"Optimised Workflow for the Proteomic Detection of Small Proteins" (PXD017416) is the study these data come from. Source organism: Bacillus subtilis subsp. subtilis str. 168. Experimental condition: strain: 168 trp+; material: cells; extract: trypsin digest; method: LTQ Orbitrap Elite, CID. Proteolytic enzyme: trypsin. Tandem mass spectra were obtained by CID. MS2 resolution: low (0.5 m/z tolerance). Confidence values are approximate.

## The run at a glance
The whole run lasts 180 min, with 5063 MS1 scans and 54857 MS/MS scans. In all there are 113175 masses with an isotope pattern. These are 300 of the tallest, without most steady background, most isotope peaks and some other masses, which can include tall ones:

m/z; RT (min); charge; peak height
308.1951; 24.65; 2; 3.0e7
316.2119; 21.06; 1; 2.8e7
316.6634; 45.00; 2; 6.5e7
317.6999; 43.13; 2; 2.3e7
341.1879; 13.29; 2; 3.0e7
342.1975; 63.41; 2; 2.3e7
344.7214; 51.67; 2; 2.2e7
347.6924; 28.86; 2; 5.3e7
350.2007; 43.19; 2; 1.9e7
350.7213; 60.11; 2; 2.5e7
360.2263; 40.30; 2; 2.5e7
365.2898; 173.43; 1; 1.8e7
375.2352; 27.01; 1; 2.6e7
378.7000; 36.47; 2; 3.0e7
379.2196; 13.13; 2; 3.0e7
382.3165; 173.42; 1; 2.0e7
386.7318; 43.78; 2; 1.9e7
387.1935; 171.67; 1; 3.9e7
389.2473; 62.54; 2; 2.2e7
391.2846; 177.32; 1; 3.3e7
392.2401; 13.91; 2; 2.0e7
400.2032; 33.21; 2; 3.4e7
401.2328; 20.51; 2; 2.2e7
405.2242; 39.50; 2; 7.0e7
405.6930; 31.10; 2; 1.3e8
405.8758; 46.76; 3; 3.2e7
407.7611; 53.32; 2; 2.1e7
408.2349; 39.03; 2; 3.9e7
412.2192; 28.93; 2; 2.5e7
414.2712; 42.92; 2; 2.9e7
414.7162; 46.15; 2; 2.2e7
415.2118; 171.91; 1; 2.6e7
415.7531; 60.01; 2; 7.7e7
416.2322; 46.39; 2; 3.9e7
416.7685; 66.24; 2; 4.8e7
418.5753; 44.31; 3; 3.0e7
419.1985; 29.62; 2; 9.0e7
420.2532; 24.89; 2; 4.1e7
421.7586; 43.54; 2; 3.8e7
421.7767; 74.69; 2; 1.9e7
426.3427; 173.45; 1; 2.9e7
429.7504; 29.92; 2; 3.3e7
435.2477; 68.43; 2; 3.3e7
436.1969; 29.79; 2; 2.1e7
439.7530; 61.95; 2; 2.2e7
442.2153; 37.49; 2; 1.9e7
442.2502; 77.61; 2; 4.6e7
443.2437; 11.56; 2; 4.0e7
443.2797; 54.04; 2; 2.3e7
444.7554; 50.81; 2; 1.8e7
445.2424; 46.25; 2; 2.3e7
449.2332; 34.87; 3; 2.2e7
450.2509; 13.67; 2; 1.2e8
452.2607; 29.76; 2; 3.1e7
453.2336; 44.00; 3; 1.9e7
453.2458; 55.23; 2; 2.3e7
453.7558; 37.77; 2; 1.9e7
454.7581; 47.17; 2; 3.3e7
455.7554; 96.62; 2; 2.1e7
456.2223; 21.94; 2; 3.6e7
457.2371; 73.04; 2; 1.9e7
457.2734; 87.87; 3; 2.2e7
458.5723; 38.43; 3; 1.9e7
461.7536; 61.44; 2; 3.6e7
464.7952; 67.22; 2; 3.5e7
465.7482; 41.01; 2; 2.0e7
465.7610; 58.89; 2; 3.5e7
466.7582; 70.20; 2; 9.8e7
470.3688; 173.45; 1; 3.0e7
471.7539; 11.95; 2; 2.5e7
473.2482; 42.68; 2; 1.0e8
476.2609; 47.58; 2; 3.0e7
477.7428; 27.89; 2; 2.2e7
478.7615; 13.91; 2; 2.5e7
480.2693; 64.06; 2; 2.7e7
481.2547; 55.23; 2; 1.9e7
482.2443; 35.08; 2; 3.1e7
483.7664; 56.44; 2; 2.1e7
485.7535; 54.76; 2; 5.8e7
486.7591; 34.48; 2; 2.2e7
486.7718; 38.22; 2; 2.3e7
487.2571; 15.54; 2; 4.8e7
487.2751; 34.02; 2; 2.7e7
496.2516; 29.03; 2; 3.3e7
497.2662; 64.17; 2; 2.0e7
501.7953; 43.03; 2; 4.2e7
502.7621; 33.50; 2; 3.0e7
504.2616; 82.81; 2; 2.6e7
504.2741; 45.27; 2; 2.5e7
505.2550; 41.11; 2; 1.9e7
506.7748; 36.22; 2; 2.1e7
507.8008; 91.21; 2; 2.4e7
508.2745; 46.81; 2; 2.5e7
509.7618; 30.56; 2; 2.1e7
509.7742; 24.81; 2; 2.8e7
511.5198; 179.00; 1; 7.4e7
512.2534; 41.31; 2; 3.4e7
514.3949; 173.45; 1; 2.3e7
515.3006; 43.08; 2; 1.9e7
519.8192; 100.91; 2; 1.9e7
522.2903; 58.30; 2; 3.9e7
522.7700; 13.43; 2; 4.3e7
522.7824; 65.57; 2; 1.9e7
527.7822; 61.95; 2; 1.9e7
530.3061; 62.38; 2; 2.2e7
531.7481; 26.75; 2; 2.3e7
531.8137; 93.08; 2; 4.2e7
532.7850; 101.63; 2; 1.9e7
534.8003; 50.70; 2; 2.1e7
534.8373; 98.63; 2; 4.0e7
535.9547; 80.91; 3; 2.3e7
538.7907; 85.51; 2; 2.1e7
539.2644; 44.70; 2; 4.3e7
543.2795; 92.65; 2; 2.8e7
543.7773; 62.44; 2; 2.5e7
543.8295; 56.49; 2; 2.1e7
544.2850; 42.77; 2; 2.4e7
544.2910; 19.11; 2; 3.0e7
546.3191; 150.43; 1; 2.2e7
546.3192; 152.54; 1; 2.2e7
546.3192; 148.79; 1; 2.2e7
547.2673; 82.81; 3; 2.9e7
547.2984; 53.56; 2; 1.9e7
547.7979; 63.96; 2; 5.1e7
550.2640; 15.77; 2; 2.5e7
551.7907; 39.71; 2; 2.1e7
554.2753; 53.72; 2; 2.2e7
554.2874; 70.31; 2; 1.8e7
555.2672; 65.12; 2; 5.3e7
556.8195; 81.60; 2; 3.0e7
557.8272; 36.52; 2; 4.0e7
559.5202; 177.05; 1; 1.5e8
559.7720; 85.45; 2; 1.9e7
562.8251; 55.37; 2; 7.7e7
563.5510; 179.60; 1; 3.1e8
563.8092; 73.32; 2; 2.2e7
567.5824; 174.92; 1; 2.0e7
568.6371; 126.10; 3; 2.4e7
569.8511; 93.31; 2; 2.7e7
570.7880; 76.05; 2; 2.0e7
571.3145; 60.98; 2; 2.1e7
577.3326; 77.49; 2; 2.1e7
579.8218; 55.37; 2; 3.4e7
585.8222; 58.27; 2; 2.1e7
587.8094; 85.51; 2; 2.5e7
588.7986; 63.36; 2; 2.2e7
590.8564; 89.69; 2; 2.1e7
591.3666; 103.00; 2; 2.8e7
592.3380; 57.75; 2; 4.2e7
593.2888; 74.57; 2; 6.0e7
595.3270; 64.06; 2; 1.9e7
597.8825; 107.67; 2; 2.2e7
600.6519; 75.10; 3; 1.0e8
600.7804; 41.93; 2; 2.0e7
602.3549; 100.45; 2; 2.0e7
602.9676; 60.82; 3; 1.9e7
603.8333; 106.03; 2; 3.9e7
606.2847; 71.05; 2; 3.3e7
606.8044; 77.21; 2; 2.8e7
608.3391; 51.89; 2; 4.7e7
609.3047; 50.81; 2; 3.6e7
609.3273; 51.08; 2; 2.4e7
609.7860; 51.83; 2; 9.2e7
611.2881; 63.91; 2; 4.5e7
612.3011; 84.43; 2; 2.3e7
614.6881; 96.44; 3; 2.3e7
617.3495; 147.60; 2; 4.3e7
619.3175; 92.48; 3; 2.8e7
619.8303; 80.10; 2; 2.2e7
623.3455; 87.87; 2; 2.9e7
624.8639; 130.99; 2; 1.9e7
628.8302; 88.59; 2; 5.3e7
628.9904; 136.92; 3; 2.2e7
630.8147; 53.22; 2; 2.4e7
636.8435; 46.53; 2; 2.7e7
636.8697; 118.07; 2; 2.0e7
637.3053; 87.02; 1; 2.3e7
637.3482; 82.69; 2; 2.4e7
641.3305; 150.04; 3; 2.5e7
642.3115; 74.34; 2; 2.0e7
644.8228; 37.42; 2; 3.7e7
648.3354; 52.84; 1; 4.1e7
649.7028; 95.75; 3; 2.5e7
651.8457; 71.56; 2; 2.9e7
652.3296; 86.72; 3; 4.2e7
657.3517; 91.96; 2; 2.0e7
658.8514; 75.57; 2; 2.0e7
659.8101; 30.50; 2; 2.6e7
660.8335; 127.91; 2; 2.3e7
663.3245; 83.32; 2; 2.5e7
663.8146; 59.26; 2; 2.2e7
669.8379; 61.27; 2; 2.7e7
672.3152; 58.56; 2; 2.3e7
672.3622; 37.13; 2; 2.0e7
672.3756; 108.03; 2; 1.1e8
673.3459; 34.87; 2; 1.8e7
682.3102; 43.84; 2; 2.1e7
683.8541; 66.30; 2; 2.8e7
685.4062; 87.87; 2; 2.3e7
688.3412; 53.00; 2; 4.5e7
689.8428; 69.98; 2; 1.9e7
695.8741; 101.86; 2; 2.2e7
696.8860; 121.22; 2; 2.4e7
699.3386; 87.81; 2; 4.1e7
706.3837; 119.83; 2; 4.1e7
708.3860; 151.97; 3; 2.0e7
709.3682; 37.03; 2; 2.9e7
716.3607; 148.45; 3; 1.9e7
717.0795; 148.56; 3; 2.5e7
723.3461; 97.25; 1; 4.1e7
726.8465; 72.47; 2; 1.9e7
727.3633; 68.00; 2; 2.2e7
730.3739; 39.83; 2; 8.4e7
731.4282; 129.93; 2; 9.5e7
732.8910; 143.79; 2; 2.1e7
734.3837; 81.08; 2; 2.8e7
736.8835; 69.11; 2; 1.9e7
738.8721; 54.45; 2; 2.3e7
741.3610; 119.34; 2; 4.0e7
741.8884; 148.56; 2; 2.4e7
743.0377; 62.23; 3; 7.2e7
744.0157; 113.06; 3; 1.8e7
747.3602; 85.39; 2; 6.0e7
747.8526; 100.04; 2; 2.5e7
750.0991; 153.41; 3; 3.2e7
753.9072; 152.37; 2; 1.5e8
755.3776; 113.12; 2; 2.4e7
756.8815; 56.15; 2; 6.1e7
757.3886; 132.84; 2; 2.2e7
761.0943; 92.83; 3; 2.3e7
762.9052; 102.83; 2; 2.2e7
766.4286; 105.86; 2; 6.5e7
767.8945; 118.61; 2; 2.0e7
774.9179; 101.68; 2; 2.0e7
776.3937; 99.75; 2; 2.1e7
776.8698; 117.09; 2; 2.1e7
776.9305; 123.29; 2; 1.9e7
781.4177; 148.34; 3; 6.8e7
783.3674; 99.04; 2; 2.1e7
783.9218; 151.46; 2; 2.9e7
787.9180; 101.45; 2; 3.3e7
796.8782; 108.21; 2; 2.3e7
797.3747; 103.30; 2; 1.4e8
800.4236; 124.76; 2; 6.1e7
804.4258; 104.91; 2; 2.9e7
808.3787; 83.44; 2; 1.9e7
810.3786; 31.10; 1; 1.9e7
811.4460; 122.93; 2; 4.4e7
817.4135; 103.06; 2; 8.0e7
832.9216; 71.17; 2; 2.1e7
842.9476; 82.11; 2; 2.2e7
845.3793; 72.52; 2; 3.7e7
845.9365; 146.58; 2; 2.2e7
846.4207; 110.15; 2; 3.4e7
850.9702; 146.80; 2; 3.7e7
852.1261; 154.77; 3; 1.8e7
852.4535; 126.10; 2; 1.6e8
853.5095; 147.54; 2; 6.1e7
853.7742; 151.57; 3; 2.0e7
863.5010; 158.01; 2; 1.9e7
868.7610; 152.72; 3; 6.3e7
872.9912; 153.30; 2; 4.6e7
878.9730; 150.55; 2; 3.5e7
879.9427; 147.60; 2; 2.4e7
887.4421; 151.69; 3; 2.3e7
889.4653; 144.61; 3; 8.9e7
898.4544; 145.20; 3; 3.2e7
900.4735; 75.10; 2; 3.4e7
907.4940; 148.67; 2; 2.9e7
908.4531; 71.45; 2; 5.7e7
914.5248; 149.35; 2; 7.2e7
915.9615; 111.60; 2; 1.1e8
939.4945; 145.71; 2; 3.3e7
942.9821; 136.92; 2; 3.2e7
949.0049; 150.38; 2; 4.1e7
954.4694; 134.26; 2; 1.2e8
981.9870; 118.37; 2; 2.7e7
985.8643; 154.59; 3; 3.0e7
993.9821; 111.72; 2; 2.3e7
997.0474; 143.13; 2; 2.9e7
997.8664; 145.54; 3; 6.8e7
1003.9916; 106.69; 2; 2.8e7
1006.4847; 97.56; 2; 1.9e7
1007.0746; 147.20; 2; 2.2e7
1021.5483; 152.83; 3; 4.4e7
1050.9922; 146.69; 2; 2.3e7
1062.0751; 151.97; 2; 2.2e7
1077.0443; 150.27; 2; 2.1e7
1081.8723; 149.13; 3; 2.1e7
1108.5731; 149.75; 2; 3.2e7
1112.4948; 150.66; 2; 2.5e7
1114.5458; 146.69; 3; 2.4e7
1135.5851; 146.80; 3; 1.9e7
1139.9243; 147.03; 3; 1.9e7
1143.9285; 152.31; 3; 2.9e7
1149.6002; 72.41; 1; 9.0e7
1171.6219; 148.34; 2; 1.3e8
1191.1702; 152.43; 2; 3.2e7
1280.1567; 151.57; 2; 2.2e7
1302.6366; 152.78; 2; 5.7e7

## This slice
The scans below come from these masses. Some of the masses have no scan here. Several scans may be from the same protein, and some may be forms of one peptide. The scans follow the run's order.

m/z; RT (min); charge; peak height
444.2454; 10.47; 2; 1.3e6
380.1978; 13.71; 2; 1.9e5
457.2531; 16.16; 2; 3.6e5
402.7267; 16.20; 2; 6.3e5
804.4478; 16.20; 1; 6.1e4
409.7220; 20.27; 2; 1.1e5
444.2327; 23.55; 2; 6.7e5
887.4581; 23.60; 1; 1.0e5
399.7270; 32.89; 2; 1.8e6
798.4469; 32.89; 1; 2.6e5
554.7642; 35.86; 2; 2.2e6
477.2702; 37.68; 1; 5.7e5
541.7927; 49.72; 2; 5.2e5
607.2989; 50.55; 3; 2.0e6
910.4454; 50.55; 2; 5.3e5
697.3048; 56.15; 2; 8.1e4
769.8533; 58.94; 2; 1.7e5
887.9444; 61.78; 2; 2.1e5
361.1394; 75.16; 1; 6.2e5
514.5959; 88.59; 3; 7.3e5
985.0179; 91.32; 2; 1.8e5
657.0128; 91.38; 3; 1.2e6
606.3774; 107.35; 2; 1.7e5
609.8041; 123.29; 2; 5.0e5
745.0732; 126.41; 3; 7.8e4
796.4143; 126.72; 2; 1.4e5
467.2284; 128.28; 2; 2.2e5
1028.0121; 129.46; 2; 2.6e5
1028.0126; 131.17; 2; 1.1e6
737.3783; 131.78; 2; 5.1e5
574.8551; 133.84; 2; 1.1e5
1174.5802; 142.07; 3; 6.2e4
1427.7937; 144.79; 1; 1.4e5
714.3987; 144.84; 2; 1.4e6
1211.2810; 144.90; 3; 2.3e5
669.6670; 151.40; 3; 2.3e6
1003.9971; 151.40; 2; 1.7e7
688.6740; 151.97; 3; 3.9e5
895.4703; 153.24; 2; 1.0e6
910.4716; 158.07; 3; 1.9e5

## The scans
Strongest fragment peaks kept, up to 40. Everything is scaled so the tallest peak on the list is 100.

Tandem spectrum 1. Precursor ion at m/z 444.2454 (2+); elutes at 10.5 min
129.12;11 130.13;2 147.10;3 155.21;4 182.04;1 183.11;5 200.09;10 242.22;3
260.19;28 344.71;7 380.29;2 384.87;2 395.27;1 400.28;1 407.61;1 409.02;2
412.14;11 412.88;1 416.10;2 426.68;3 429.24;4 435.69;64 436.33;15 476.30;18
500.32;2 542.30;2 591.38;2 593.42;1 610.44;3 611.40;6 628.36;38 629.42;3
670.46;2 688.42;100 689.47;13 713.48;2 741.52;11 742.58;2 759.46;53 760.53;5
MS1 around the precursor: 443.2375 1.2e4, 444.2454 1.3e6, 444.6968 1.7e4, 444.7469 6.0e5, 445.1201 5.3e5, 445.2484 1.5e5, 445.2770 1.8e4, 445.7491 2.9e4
ID: KAPDSEIK
Probability: 99%
Runners-up: none
Fragment assignments:
y1-H2O: 129.12
y1: 147.10
b2-NH3: 183.11
b2: 200.09
y2-H2O: 242.22
y2: 260.19
y6 2+: 344.71
b4: 412.14
parent-H2O 2+: 435.69
y4: 476.30
b6-H2O: 610.44
b6-NH3: 611.40
b6: 628.36
b6 M+1: 629.42
y6-H2O: 670.46
y6: 688.42
y6 M+1: 689.47
b7: 741.52
b7 M+1: 742.58
y7: 759.46
y7 M+1: 760.53

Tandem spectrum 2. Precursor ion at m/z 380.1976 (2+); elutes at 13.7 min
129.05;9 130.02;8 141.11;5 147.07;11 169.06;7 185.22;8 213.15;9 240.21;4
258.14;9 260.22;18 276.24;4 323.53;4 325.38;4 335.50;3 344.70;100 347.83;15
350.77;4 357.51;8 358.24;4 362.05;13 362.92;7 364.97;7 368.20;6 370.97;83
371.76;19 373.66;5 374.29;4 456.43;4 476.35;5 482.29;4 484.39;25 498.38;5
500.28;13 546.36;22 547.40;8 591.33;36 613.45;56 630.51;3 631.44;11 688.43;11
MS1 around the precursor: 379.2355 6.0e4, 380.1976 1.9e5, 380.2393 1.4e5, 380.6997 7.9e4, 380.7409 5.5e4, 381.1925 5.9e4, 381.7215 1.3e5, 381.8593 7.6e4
Compared with scan 1, this peptide measures about 128.10 Da lighter. Recurring here: that scan's y1, y2, y4, y6 and y6 2+. Shifted by that mass: that scan's b6 to 500.28 (b5 here), b7 to 613.45 (b6 here).
ID: APDSEIK
Probability: 99%
Runners-up: none
Fragment assignments:
y1-H2O: 129.05
a2: 141.11
y1: 147.07
b2: 169.06
y2: 260.22
y6 2+: 344.70
y4: 476.35
b5-H2O: 482.29
b5: 500.28
y5: 591.33
b6: 613.45
y6: 688.43

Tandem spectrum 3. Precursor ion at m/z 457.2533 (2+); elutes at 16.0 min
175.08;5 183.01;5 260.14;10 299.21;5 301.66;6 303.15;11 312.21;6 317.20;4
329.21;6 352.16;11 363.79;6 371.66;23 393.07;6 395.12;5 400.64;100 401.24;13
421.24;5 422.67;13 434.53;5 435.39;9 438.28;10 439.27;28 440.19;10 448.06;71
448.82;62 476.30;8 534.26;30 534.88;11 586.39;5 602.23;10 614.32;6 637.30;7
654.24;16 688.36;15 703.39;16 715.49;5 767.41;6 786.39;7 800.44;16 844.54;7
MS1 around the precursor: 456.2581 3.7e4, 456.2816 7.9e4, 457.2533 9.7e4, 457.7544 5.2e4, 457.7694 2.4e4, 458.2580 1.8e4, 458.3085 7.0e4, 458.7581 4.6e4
ID: [Delta:H(2)C(2)]-KAPDSEIK
Probability: 40%
Runners-up: none
Fragment assignments:
y2: 260.14
b4-NH3: 421.24
b4: 438.28
parent-H2O 2+: 448.06
y4: 476.30
b6-NH3: 637.30
b6: 654.24
y6: 688.36
b7: 767.41

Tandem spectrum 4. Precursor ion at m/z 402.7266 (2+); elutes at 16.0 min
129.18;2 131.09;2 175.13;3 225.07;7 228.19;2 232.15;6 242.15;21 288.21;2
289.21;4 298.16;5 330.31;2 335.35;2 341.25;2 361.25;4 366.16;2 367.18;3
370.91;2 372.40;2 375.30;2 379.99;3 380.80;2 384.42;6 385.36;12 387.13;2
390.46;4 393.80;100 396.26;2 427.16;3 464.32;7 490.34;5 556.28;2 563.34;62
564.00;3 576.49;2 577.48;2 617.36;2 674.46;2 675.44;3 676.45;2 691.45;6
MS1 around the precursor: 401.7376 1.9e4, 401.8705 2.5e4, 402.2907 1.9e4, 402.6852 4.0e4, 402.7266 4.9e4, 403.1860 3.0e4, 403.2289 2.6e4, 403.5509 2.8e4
ID: LQVETSK
Probability: 90%
Runners-up: none
Fragment assignments:
y1-H2O: 129.18
b2-NH3: 225.07
b2: 242.15
y3: 335.35
b3: 341.25
parent-H2O 2+: 393.80
y4: 464.32
y5: 563.34
y6-NH3: 674.46
y6: 691.45

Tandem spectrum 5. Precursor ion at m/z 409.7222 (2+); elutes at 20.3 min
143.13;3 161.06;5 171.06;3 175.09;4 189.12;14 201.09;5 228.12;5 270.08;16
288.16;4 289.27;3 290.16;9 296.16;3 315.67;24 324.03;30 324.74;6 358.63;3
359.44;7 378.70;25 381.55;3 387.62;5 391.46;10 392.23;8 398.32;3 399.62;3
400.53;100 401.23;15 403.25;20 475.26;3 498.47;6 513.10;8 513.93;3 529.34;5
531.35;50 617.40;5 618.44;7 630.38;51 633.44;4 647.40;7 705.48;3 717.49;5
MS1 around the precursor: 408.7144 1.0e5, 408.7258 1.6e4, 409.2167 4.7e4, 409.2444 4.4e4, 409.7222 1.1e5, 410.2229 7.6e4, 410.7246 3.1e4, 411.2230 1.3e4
ID: TSVQIDR
Probability: 99%
Runners-up: none
Fragment assignments:
a2: 161.06
b2-H2O: 171.06
y1: 175.09
b2: 189.12
b3-H2O: 270.08
b3: 288.16
y2: 290.16
y5 2+: 315.67
b4-H2O: 398.32
parent-H2O 2+: 400.53
y3: 403.25
b5: 529.34
y4: 531.35
y5: 630.38
y6: 717.49

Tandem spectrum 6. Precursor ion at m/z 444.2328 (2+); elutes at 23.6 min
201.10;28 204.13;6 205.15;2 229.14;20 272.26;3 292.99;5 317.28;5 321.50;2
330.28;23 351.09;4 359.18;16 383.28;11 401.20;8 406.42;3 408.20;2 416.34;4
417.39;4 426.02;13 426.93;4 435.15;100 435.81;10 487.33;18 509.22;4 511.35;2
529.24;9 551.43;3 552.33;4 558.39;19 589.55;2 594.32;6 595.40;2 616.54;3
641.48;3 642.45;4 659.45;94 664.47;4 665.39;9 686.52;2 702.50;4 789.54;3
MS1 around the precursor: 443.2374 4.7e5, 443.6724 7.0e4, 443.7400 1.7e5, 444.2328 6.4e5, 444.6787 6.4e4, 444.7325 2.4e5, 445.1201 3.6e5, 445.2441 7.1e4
ID: DITAQSPR
Probability: 99%
Runners-up: none
Fragment assignments:
a2: 201.10
b2: 229.14
y2: 272.26
b3: 330.28
y3: 359.18
b4-H2O: 383.28
b4: 401.20
parent-H2O 2+: 435.15
y4: 487.33
b5-H2O: 511.35
b5: 529.24
y5: 558.39
y6-H2O: 641.48
y6-NH3: 642.45
y6: 659.45

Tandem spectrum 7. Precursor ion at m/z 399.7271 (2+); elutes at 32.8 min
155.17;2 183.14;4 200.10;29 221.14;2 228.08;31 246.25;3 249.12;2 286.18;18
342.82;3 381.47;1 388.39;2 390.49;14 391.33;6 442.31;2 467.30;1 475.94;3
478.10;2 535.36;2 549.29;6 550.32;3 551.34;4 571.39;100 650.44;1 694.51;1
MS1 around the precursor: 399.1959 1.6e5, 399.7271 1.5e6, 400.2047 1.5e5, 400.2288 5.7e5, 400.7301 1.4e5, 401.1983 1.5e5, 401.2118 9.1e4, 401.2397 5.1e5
ID: NLPEVAR
Probability: 95%
Runners-up: none
Fragment assignments:
a2: 200.10
b2: 228.08
y2: 246.25
y5 2+: 286.18
y6 2+: 342.82
parent-H2O 2+: 390.49
y5: 571.39

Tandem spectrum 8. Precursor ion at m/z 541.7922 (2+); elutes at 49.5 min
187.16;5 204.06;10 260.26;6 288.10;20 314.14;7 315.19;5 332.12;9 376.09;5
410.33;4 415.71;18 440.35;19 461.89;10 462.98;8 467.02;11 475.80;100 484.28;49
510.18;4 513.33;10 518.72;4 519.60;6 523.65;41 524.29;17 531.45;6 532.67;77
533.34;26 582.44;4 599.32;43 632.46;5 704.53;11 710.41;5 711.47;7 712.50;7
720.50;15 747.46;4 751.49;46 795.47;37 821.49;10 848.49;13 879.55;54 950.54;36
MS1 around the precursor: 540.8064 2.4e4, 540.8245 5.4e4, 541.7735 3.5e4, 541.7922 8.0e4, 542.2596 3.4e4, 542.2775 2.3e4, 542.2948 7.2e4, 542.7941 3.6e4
ID: RMPVGPIQAN
Probability: 99%
Runners-up: none
Fragment assignments:
y2-NH3: 187.16
y2: 204.06
a2: 260.26
b2: 288.10
y3-H2O: 314.14
y3: 332.12
b8 2+: 440.35
b9 2+: 475.80
b4: 484.28
a5: 513.33
b5-NH3: 524.29
parent-H2O 2+: 532.67
y6-NH3: 582.44
y6: 599.32
b7: 751.49
y8: 795.47
b8: 879.55
b9: 950.54

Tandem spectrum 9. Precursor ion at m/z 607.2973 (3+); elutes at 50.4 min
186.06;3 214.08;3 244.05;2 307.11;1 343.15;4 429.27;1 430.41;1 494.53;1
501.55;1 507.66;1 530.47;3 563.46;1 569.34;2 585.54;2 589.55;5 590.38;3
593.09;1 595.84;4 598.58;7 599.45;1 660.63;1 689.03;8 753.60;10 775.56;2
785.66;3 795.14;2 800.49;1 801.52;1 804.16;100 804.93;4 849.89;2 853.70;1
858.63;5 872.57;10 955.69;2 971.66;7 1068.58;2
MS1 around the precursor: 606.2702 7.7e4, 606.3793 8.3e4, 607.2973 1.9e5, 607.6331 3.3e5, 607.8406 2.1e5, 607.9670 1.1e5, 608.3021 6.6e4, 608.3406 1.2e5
ID: NVTEGANYSTESIGHIK
Probability: 90%
Runners-up: none
Fragment assignments:
a2: 186.06
b2: 214.08
y13 2+: 689.03
y14 2+: 753.60
y15 2+: 804.16
y9: 971.66

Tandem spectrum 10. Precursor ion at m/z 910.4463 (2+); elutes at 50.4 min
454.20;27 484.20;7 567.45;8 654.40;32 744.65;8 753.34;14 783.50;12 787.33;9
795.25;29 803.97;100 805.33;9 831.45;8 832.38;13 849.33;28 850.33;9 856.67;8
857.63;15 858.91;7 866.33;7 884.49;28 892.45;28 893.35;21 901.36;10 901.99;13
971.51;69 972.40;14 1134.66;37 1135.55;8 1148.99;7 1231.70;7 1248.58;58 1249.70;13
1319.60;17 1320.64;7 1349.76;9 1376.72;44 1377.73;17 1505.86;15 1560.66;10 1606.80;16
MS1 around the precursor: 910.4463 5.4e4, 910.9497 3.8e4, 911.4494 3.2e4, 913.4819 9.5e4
The same neutral mass as scan 9, in a different charge state and at about the same time. Recurring here: scan 9's y9, y14 2+ and y15 2+.
ID: NVTEGANYSTESIGHIK
Probability: 99%
Runners-up: none
Fragment assignments:
y4: 454.20
b5-NH3: 484.20
y5: 567.45
y6: 654.40
y14 2+: 753.34
y7: 783.50
y15 2+: 803.97
b8-H2O: 831.45
b8-NH3: 832.38
b8: 849.33
b8 M+1: 850.33
y8: 884.49
parent-H2O 2+: 901.36
y9: 971.51
y9 M+1: 972.40
y10: 1134.66
y10 M+1: 1135.55
y11-NH3: 1231.70
y11: 1248.58
y11 M+1: 1249.70
y12: 1319.60
y12 M+1: 1320.64
y13: 1376.72
y13 M+1: 1377.73
y14: 1505.86
b15: 1560.66
y15: 1606.80

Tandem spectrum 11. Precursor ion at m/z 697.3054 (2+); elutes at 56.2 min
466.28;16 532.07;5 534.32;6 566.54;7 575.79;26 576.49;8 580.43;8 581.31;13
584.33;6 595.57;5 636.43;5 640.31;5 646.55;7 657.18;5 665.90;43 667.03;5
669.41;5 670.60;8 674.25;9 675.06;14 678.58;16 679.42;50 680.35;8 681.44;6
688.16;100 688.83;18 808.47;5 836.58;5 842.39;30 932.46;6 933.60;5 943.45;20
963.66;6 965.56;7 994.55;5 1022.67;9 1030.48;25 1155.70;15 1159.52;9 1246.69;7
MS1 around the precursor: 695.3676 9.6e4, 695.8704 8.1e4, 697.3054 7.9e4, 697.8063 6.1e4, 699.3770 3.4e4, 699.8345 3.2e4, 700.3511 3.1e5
ID: FSESTFNDYQR
Probability: 99%
Runners-up: none
Fragment assignments:
y3: 466.28
b5-H2O: 534.32
y9 2+: 580.43
y4: 581.31
parent-H2O 2+: 688.16
y6: 842.39
y7: 943.45
y8: 1030.48
y9: 1159.52
y10: 1246.69

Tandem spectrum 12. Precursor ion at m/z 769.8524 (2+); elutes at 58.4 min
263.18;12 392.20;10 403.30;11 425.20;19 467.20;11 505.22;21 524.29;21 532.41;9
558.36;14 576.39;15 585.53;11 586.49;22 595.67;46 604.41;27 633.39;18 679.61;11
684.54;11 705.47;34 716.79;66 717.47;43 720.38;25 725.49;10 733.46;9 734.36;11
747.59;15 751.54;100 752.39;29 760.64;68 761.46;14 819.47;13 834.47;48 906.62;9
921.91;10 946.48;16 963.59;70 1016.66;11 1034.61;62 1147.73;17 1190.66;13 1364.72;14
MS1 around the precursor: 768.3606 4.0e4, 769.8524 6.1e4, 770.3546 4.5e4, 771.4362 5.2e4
ID: FDELAENSTEEVR
Probability: 99%
Runners-up: none
Fragment assignments:
b2: 263.18
b3: 392.20
y3: 403.30
b4: 505.22
y4: 532.41
b5-H2O: 558.36
b5: 576.39
y5: 633.39
b6: 705.47
y6: 720.38
parent-H2O 2+: 760.64
b7: 819.47
y7: 834.47
b8: 906.62
y8-NH3: 946.48
y8: 963.59
y9-H2O: 1016.66
y9: 1034.61
y10: 1147.73
b12: 1364.72

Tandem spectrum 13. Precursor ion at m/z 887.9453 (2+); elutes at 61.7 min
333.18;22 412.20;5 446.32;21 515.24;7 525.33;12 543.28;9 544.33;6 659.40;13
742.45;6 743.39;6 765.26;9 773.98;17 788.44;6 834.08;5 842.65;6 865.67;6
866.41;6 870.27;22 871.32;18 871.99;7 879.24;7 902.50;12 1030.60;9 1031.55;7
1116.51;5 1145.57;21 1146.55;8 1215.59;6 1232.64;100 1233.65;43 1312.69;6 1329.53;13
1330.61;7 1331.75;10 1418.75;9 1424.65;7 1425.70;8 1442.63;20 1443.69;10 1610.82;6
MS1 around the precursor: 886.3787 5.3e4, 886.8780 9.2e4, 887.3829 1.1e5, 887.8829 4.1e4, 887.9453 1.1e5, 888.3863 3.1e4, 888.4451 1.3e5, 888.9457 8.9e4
ID: IDQSVSDQNENVISVK
Probability: 99%
Runners-up: none
Fragment assignments:
y3: 333.18
y4: 446.32
a5: 515.24
b5-H2O: 525.33
b5: 543.28
y6: 659.40
y14 2+: 773.98
y7: 788.44
y8: 902.50
y9: 1030.60
y9 M+1: 1031.55
b10: 1116.51
y10: 1145.57
y10 M+1: 1146.55
y11-NH3: 1215.59
y11: 1232.64
y11 M+1: 1233.65
b12-NH3: 1312.69
b12: 1329.53
b12 M+1: 1330.61
y12: 1331.75
y13: 1418.75
b13-H2O: 1424.65
b13-NH3: 1425.70
b13: 1442.63
b13 M+1: 1443.69
b15-H2O: 1610.82

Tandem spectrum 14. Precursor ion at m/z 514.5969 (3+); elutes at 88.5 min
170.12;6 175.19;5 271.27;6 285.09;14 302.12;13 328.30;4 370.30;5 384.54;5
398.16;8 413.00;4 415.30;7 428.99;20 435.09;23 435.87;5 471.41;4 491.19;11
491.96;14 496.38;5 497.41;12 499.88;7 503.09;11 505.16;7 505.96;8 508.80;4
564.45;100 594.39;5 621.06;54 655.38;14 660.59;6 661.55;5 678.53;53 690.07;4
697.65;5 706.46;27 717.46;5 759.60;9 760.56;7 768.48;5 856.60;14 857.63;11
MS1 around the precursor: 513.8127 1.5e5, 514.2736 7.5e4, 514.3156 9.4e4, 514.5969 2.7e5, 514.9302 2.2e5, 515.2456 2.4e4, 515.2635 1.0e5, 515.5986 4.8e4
ID: WDIPVYLHQNEK
Probability: 90%
Runners-up: none
Fragment assignments:
b2: 302.12
y5 2+: 328.30
b3: 415.30
parent-H2O 3+: 508.80
y9 2+: 564.45
y10 2+: 621.06
y5: 655.38
y11 2+: 678.53
y6: 768.48

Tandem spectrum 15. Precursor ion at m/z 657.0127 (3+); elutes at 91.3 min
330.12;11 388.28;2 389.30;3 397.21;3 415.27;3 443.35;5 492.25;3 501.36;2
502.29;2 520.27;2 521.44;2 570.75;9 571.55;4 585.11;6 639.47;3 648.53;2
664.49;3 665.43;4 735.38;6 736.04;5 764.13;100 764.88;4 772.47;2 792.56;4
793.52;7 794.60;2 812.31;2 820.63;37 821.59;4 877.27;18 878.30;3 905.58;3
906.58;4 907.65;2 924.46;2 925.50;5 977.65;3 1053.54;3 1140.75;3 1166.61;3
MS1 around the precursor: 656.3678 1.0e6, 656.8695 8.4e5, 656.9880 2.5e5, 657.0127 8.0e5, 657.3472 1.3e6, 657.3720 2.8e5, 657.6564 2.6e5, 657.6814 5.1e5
ID: TDLIGGNQETLLTSIHEK
Probability: 90%
Runners-up: none
Fragment assignments:
b3: 330.12
b4: 443.35
y13 2+: 735.38
y14 2+: 764.13
y15 2+: 820.63
y16 2+: 877.27

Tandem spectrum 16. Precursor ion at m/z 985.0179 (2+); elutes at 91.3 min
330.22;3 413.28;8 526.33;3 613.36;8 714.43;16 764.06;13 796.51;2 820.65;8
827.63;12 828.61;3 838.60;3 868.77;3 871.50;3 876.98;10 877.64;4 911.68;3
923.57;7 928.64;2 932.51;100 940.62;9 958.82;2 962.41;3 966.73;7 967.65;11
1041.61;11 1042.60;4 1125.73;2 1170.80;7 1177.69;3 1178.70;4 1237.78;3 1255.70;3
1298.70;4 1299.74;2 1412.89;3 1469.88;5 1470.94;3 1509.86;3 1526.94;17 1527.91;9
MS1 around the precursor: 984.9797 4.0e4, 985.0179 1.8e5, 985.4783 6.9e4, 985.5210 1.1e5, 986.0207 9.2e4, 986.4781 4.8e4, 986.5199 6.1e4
Same neutral mass as scan 15, at another charge and at about the same time. Recurring here: scan 15's b3, y14 2+, y15 2+ and y16 2+.
ID: TDLIGGNQETLLTSIHEK
Probability: 99%
Runners-up: none
Fragment assignments:
b3: 330.22
y3: 413.28
y4: 526.33
y5: 613.36
y6: 714.43
y14 2+: 764.06
y15 2+: 820.65
y7: 827.63
y7 M+1: 828.61
y16 2+: 876.98
b9-NH3: 911.68
y8-NH3: 923.57
b9: 928.64
y8: 940.62
y9: 1041.61
y9 M+1: 1042.60
b11-NH3: 1125.73
y10: 1170.80
b12-H2O: 1237.78
b12: 1255.70
y11: 1298.70
y11 M+1: 1299.74
y12: 1412.89
y13: 1469.88
y13 M+1: 1470.94
y14-NH3: 1509.86
y14: 1526.94
y14 M+1: 1527.91

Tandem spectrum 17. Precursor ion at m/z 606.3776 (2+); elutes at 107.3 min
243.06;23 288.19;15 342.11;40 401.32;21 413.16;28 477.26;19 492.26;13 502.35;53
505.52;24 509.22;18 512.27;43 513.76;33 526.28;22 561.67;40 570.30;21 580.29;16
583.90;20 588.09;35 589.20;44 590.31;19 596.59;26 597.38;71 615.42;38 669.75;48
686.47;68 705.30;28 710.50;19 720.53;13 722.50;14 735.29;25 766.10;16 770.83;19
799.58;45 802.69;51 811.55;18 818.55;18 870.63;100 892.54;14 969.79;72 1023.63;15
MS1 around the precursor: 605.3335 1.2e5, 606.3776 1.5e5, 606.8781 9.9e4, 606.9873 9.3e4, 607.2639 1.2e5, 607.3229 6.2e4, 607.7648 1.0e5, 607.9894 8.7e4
ID: NQVAIALTLLR
Probability: 99%
Runners-up: none
Fragment assignments:
b2: 243.06
y2: 288.19
b3: 342.11
y3: 401.32
b4: 413.16
y4: 502.35
b5-NH3: 509.22
b5: 526.28
b6-NH3: 580.29
y5: 615.42
y6: 686.47
b7: 710.50
y7: 799.58
b8: 811.55
y8: 870.63
y9: 969.79

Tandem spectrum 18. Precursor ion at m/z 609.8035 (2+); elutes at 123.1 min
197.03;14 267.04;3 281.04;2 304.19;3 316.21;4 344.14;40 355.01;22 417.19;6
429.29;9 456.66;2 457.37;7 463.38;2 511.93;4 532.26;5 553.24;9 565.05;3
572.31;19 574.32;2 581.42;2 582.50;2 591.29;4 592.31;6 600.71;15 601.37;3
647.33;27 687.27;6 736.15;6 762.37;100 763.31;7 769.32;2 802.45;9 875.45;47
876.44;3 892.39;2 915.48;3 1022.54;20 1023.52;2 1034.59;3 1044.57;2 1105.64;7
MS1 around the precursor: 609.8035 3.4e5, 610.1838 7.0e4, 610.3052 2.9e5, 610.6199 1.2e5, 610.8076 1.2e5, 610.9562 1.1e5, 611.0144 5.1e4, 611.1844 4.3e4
ID: no reliable match

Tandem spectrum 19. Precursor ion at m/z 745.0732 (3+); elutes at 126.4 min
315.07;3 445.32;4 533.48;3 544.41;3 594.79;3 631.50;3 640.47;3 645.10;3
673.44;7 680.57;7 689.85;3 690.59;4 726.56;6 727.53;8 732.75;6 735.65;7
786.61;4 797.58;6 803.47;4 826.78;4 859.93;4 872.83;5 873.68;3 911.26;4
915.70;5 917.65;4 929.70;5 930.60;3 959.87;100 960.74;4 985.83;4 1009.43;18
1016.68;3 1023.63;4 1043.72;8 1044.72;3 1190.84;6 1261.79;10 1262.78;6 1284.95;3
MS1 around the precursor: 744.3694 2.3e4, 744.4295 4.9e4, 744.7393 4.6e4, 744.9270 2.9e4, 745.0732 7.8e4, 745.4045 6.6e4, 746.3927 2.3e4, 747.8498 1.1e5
ID: TNVPNIYAIGDIIEGPPLAHK at M+1
Probability: 80%
Runners-up: none
Fragment assignments:
b3: 315.07
y13 2+: 680.57
y15 2+: 797.58
y17 2+: 911.26
y18 2+: 959.87
y19 2+: 1009.43

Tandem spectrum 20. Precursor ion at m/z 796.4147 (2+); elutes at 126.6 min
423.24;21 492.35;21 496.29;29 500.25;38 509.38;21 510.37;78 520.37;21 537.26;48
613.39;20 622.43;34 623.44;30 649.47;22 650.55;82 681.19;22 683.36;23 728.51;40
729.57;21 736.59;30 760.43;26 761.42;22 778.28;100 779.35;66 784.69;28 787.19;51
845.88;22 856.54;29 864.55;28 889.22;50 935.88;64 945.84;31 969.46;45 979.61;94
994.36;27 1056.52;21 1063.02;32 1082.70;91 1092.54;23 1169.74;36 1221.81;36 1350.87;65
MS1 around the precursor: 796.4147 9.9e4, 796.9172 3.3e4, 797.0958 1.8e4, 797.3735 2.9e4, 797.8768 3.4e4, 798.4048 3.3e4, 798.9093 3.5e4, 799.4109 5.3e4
ID: [Carbamidomethyl]-ALEEIDAGLLSFEK
Probability: 75%
Runners-up: none
Fragment assignments:
y3: 423.24
y4-H2O: 492.35
b4: 500.25
y4: 510.37
b5: 613.39
y5: 623.44
b6: 728.51
b6 M+1: 729.57
y6: 736.59
parent-H2O 2+: 787.19
b8: 856.54
y8: 864.55
b9: 969.46
y9: 979.61
b10: 1082.70
b11: 1169.74
y11: 1221.81
y12: 1350.87

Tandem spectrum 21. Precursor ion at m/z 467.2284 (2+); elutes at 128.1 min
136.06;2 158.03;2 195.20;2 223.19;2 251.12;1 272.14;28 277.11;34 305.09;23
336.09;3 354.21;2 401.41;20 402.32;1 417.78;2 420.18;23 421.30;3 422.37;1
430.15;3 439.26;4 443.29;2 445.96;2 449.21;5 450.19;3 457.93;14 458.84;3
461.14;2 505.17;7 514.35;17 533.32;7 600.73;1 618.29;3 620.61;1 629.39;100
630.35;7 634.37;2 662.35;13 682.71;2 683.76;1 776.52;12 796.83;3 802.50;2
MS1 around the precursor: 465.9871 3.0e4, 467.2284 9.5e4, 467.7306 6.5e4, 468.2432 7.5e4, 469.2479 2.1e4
ID: [Delta:H(2)C(2)]-MFDIEPR
Probability: 85%
Runners-up: none
Fragment assignments:
y2: 272.14
a2: 277.11
b2: 305.09
y3: 401.41
b3: 420.18
b3 M+1: 421.30
parent-H2O 2+: 457.93
y4: 514.35
b4: 533.32
y5: 629.39
y5 M+1: 630.35
b5: 662.35
y6: 776.52

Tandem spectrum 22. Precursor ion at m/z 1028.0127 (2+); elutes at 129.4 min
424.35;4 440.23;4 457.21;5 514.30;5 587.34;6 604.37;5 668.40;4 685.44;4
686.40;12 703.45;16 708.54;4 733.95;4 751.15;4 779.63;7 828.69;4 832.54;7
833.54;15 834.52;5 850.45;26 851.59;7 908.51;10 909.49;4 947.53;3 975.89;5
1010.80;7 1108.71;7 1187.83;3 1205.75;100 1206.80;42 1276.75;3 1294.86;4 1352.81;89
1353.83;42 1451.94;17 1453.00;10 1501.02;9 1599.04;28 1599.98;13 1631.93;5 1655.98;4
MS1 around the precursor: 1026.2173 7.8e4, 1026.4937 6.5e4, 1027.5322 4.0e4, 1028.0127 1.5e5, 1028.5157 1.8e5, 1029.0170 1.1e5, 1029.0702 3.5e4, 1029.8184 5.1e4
ID: none found

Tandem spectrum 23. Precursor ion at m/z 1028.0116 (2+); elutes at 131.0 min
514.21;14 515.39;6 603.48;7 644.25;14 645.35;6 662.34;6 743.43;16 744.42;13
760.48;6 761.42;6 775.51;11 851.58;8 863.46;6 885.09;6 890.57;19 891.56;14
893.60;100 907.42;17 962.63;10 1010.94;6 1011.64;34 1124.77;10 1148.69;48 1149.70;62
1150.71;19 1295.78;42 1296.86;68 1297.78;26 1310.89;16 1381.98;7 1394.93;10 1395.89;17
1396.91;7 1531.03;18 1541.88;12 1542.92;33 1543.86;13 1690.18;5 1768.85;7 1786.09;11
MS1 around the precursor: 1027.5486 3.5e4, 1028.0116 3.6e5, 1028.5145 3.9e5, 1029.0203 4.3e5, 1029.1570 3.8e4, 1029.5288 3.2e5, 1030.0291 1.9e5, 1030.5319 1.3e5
ID: [Carbamidomethyl]-GDANVFVFPSLEAGNIGYK
Probability: 30%
Runners-up: none
Fragment assignments:
b5: 514.21
b6-NH3: 644.25
b6-NH3 M+1: 645.35
b7-NH3: 743.43
b7: 760.48
y8: 851.58
b8-NH3: 890.57
b8: 907.42
y11: 1148.69
y12: 1295.78
y13: 1394.93
y14: 1541.88

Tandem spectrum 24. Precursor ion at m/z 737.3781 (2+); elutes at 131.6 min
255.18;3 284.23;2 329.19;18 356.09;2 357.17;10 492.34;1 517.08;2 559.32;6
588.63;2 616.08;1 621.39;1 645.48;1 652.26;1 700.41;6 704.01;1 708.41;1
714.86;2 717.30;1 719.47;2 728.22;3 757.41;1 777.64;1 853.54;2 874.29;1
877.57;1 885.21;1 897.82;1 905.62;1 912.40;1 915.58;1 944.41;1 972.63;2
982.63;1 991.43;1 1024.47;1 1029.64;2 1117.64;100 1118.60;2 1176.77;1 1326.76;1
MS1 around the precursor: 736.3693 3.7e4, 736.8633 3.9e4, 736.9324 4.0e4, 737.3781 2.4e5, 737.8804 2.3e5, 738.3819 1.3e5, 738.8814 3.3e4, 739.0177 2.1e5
ID: [Carbamidomethyl]-WLPDGQVEFLGR
Probability: 40%
Runners-up: none
Fragment assignments:
a2: 329.19
b2: 357.17
y10 2+: 559.32
y10: 1117.64
y10 M+1: 1118.60

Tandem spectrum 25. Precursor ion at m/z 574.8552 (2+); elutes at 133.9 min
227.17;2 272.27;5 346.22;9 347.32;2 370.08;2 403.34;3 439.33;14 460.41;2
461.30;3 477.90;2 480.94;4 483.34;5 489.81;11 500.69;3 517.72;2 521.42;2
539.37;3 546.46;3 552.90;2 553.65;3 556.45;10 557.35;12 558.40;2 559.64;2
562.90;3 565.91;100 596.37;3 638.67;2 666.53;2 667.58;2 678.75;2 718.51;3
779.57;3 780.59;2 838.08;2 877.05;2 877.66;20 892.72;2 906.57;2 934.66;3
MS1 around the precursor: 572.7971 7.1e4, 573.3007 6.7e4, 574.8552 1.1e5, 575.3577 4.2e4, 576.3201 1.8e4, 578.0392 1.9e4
ID: GLTPLAILLTH
Probability: 99%
Runners-up: none
Fragment assignments:
b3: 272.27
y8 2+: 439.33
y4: 483.34
y9 2+: 489.81
y10 2+: 546.46
parent-H2O 2+: 565.91
y5: 596.37
b8: 779.57
y8: 877.66
b9: 892.72

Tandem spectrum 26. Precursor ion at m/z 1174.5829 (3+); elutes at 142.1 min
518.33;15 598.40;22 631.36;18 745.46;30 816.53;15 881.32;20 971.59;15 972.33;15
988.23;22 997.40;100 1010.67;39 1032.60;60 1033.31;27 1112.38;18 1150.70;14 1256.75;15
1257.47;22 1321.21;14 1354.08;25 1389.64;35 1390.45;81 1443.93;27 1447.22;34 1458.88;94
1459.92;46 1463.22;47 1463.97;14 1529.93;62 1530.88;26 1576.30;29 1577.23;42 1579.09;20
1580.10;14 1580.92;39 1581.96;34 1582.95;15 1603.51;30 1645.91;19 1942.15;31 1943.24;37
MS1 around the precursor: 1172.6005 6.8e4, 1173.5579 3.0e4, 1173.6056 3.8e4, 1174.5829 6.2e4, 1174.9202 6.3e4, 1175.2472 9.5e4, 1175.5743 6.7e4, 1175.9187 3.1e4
ID: [Carbamidomethyl]-IFAELLHEGTQFHPSLDAPSETVEAFPEPQK
Probability: 40%
Runners-up: none
Fragment assignments:
b4: 518.33
y5: 598.40
b5: 631.36
y6: 745.46
y7: 816.53
y18 2+: 971.59
b17-H2O 2+: 988.23
b17 2+: 997.40
b8: 1010.67
b18 2+: 1032.60
b10-H2O: 1150.70
y23 2+ or y11-H2O: 1256.75
y24 2+: 1321.21
b24 2+: 1354.08
b25 2+ or y25 2+: 1389.64
b12: 1443.93
y13: 1458.88
y13 M+1: 1459.92
y14: 1529.93
y14 M+1: 1530.88
b13: 1580.92
b13 M+1: 1581.96
y18: 1942.15
y18 M+1: 1943.24

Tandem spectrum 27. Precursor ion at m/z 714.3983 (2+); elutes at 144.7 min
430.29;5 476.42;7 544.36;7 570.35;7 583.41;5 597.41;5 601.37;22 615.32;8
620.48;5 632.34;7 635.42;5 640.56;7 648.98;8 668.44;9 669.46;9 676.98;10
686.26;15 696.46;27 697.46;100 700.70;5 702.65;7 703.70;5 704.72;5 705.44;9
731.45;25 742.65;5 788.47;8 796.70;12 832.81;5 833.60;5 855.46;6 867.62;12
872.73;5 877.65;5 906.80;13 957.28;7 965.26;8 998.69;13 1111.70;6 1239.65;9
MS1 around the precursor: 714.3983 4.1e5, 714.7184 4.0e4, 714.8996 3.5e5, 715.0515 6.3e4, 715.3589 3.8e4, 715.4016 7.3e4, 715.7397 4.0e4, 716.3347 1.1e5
ID: LGNFEAVGPILQGL
Probability: 99%
Runners-up: none
Fragment assignments:
y4: 430.29
b5-NH3: 544.36
b6-NH3: 615.32
b6: 632.34
y6: 640.56
y7: 697.46
parent-H2O 2+: 705.44
b7: 731.45
b8: 788.47
y8: 796.70
y9: 867.62
b10: 998.69
b11: 1111.70
b12: 1239.65

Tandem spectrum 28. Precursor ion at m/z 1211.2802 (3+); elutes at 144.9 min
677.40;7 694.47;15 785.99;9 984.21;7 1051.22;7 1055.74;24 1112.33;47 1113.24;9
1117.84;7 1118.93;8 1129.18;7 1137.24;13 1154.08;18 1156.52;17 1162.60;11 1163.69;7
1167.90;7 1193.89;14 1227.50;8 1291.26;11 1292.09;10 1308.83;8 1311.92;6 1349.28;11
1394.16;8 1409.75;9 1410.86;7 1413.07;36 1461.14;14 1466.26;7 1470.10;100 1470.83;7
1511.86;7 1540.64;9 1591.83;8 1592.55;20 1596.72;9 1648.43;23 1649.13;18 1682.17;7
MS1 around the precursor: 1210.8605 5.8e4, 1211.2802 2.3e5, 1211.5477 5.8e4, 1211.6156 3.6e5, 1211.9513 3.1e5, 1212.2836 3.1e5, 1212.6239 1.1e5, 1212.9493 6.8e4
ID: LLTLPEHTLVLSGHGPETDVLTEQDQNPFLNGF
Probability: 90%
Runners-up: none
Fragment assignments:
y6-NH3: 677.40
y6: 694.47
b20 2+: 1055.74
b21 2+: 1112.33
b10: 1117.84
b32 3+: 1156.52
y10-NH3 or b22 2+: 1162.60
b23 2+: 1227.50
b24 2+: 1291.26
y11: 1308.83
y12: 1409.75
y12 M+1: 1410.86
b26 2+: 1413.07
b27 2+: 1470.10
b14: 1511.86
b29 2+: 1591.83
y29 2+: 1596.72
b30 2+: 1648.43

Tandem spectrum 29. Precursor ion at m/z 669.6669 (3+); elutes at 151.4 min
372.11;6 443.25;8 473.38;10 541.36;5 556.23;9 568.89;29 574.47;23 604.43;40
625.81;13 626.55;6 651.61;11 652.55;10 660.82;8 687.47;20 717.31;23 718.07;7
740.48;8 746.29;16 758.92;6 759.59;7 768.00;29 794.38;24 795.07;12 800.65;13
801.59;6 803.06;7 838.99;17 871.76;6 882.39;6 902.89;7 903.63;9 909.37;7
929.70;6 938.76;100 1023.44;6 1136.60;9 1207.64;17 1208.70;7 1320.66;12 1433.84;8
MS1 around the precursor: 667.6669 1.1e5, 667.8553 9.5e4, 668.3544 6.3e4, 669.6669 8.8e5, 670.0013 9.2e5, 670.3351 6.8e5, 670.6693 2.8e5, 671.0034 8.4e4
ID: GC[Carbamidomethyl]NAEDVYNLALITAAQAL
Probability: 90%
Runners-up: none
Fragment assignments:
y5: 473.38
b10 2+: 568.89
y6: 574.47
b11 2+: 604.43
b12 2+: 660.82
y7: 687.47
b13 2+: 717.31
b7: 746.29
b14-H2O 2+: 758.92
b14 2+: 768.00
y8: 800.65
y8 M+1: 801.59
b16 2+: 838.99
y9: 871.76
b8: 909.37
b18-H2O 2+: 929.70
b18 2+: 938.76
b9: 1023.44
b10: 1136.60
b11: 1207.64
b11 M+1: 1208.70
b12: 1320.66
b13: 1433.84

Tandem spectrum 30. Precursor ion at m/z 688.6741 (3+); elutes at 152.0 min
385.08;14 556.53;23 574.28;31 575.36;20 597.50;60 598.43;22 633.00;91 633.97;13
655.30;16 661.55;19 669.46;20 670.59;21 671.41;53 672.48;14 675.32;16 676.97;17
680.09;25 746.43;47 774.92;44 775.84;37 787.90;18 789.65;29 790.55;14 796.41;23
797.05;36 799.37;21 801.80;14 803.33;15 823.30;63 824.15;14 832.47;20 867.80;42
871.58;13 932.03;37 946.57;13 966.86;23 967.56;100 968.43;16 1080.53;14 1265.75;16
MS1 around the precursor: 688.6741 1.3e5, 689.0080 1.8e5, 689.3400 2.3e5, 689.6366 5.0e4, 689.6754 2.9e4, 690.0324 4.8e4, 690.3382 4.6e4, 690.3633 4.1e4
ID: [Carbamidomethyl]-GC[Carbamidomethyl]NAEDVYNLALITAAQAL
Probability: 35%
Runners-up: none
Fragment assignments:
y6: 574.28
b10 2+: 597.50
b11 2+: 633.00
y7-H2O: 669.46
b14 2+: 796.41
b7: 803.33
b16 2+: 867.80
y9: 871.58
b18 2+: 966.86
b9: 1080.53

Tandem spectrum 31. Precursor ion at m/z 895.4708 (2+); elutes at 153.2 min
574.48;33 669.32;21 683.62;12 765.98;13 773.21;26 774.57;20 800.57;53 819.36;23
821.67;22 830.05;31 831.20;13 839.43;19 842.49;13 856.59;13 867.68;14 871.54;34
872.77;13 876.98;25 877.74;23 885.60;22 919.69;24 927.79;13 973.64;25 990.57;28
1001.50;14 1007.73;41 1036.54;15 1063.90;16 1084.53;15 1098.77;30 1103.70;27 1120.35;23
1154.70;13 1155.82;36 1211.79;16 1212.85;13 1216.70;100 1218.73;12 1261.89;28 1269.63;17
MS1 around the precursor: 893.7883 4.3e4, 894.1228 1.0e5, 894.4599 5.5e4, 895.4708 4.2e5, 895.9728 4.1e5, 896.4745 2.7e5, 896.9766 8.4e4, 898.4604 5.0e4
Relative to scan 29, this peptide measures about 217.05 Da lighter. Recurring here: that scan's y6, y8 and y9. Moved by the same mass: scan 29's b10 to 919.69 (b8 here), b11 to 990.57 (b9 here), b12 to 1103.70 (b10 here), b13 to 1216.70 (b11 here).
ID: NAEDVYNLALITAAQAL
Probability: 85%
Runners-up: none
Fragment assignments:
y6: 574.48
y8: 800.57
y9: 871.54
b8: 919.69
b9: 990.57
y11: 1098.77
b10: 1103.70
b11: 1216.70
y12: 1261.89

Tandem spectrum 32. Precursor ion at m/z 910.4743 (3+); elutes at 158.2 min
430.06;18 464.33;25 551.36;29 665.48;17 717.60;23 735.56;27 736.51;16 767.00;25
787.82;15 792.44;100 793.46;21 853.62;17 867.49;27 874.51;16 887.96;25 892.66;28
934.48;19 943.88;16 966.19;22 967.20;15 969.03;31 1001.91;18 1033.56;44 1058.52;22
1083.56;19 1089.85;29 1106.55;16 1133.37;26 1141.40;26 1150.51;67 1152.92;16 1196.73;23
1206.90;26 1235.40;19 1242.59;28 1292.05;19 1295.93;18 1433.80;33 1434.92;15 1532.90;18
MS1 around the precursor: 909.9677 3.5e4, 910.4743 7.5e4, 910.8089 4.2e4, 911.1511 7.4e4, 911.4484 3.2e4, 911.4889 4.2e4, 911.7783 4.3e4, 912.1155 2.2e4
ID: NMAISPEEAYDLVVYQIGALSGFLK at M+1
Probability: 90%
Runners-up: none
Fragment assignments:
b4: 430.06
y4: 464.33
y5: 551.36
b13 2+: 717.60
y7: 735.56
y7 M+1: 736.51
b14 2+: 767.00
y8: 792.44
y8 M+1: 793.46
b17 2+: 969.03
y10: 1033.56
y19 2+: 1058.52
b20 2+: 1089.85
b10: 1106.55
b21 2+: 1133.37
y21 2+: 1150.51
y11: 1196.73
y22 2+: 1206.90
b23 2+: 1235.40
y23 2+: 1242.59
b24 2+: 1292.05
y12: 1295.93
b13: 1433.80
b13 M+1: 1434.92
b14: 1532.90

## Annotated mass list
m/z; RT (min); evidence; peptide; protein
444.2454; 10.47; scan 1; KAPDSEIK; pta
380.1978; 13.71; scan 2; APDSEIK; pta
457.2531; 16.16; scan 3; [Delta:H(2)C(2)]-KAPDSEIK (only a guess); pta, if the peptide is right
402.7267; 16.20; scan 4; LQVETSK; yqaP
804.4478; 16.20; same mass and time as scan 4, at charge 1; LQVETSK; yqaP
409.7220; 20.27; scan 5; TSVQIDR; yaaN
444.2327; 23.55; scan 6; DITAQSPR; mntH
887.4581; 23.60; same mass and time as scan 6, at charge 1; DITAQSPR; mntH
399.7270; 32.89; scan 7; NLPEVAR; mntH
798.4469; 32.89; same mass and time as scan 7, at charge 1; NLPEVAR; mntH
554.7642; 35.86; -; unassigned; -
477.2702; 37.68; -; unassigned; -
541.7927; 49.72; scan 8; RMPVGPIQAN; yqgX
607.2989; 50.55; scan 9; NVTEGANYSTESIGHIK; yqaP
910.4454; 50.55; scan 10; NVTEGANYSTESIGHIK; yqaP
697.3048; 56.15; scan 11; FSESTFNDYQR; helD
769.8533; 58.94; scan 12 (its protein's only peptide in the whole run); FDELAENSTEEVR; tenA (rests on one peptide)
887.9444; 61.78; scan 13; IDQSVSDQNENVISVK; yqaP
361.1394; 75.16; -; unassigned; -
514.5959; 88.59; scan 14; WDIPVYLHQNEK; yqgX
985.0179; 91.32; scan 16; TDLIGGNQETLLTSIHEK; yqgX
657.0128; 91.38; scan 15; TDLIGGNQETLLTSIHEK; yqgX
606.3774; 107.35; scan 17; NQVAIALTLLR; yaaN
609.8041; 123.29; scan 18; unassigned; -
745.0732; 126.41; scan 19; TNVPNIYAIGDIIEGPPLAHK at M+1 (uncertain); pdhD, if the peptide is right
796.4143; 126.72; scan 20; [Carbamidomethyl]-ALEEIDAGLLSFEK (uncertain); rpoZ, if the peptide is right
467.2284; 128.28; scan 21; [Delta:H(2)C(2)]-MFDIEPR; pta
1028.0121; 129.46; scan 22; unassigned; -
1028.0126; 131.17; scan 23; [Carbamidomethyl]-GDANVFVFPSLEAGNIGYK (only a guess); pta, if the peptide is right
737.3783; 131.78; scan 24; [Carbamidomethyl]-WLPDGQVEFLGR (only a guess); fenA, if the peptide is right
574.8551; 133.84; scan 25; GLTPLAILLTH; yqgX
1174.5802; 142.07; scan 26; [Carbamidomethyl]-IFAELLHEGTQFHPSLDAPSETVEAFPEPQK (only a guess); yqaP, if the peptide is right
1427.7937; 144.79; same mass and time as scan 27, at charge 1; LGNFEAVGPILQGL; pta
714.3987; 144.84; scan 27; LGNFEAVGPILQGL; pta
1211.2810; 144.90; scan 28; LLTLPEHTLVLSGHGPETDVLTEQDQNPFLNGF; yqgX
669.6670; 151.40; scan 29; GC[Carbamidomethyl]NAEDVYNLALITAAQAL; pta
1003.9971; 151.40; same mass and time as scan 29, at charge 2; GC[Carbamidomethyl]NAEDVYNLALITAAQAL; pta
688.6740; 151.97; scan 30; [Carbamidomethyl]-GC[Carbamidomethyl]NAEDVYNLALITAAQAL (only a guess); pta, if the peptide is right
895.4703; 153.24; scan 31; NAEDVYNLALITAAQAL; pta
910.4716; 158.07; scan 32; NMAISPEEAYDLVVYQIGALSGFLK at M+1; pxpA

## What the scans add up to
- Scans 1, 2, 21, 27, 29 and 31: 6 peptides of Phosphate acetyltransferase (pta, P39646). These scans cover residues 191-197, 251-258, 282-295 and 305-323 of its 323 residues. Scans 3, 23 and 30 may belong here too.
- Scans 4, 9, 10 and 13: 3 peptides of Uncharacterized protein YqaP (yqaP, P45913). These scans cover residues 102-117, 212-218 and 238-254 of its 309 residues. Scan 26 may belong here too.
- Scans 5 and 17: 2 peptides of Uncharacterized protein YaaN (yaaN, P37535). These scans cover residues 144-150 and 280-290 of its 386 residues.
- Scans 6 and 7: 2 peptides of Divalent metal cation transporter MntH (mntH, P96593). These scans cover residues 5-12 and 92-98 of its 425 residues.
- Scans 8, 14, 15, 16, 25 and 28: 5 peptides of Probable metallo-hydrolase YqgX (yqgX, P54501). These scans cover residues 5-14, 44-54, 70-81 and 159-209 of its 211 residues.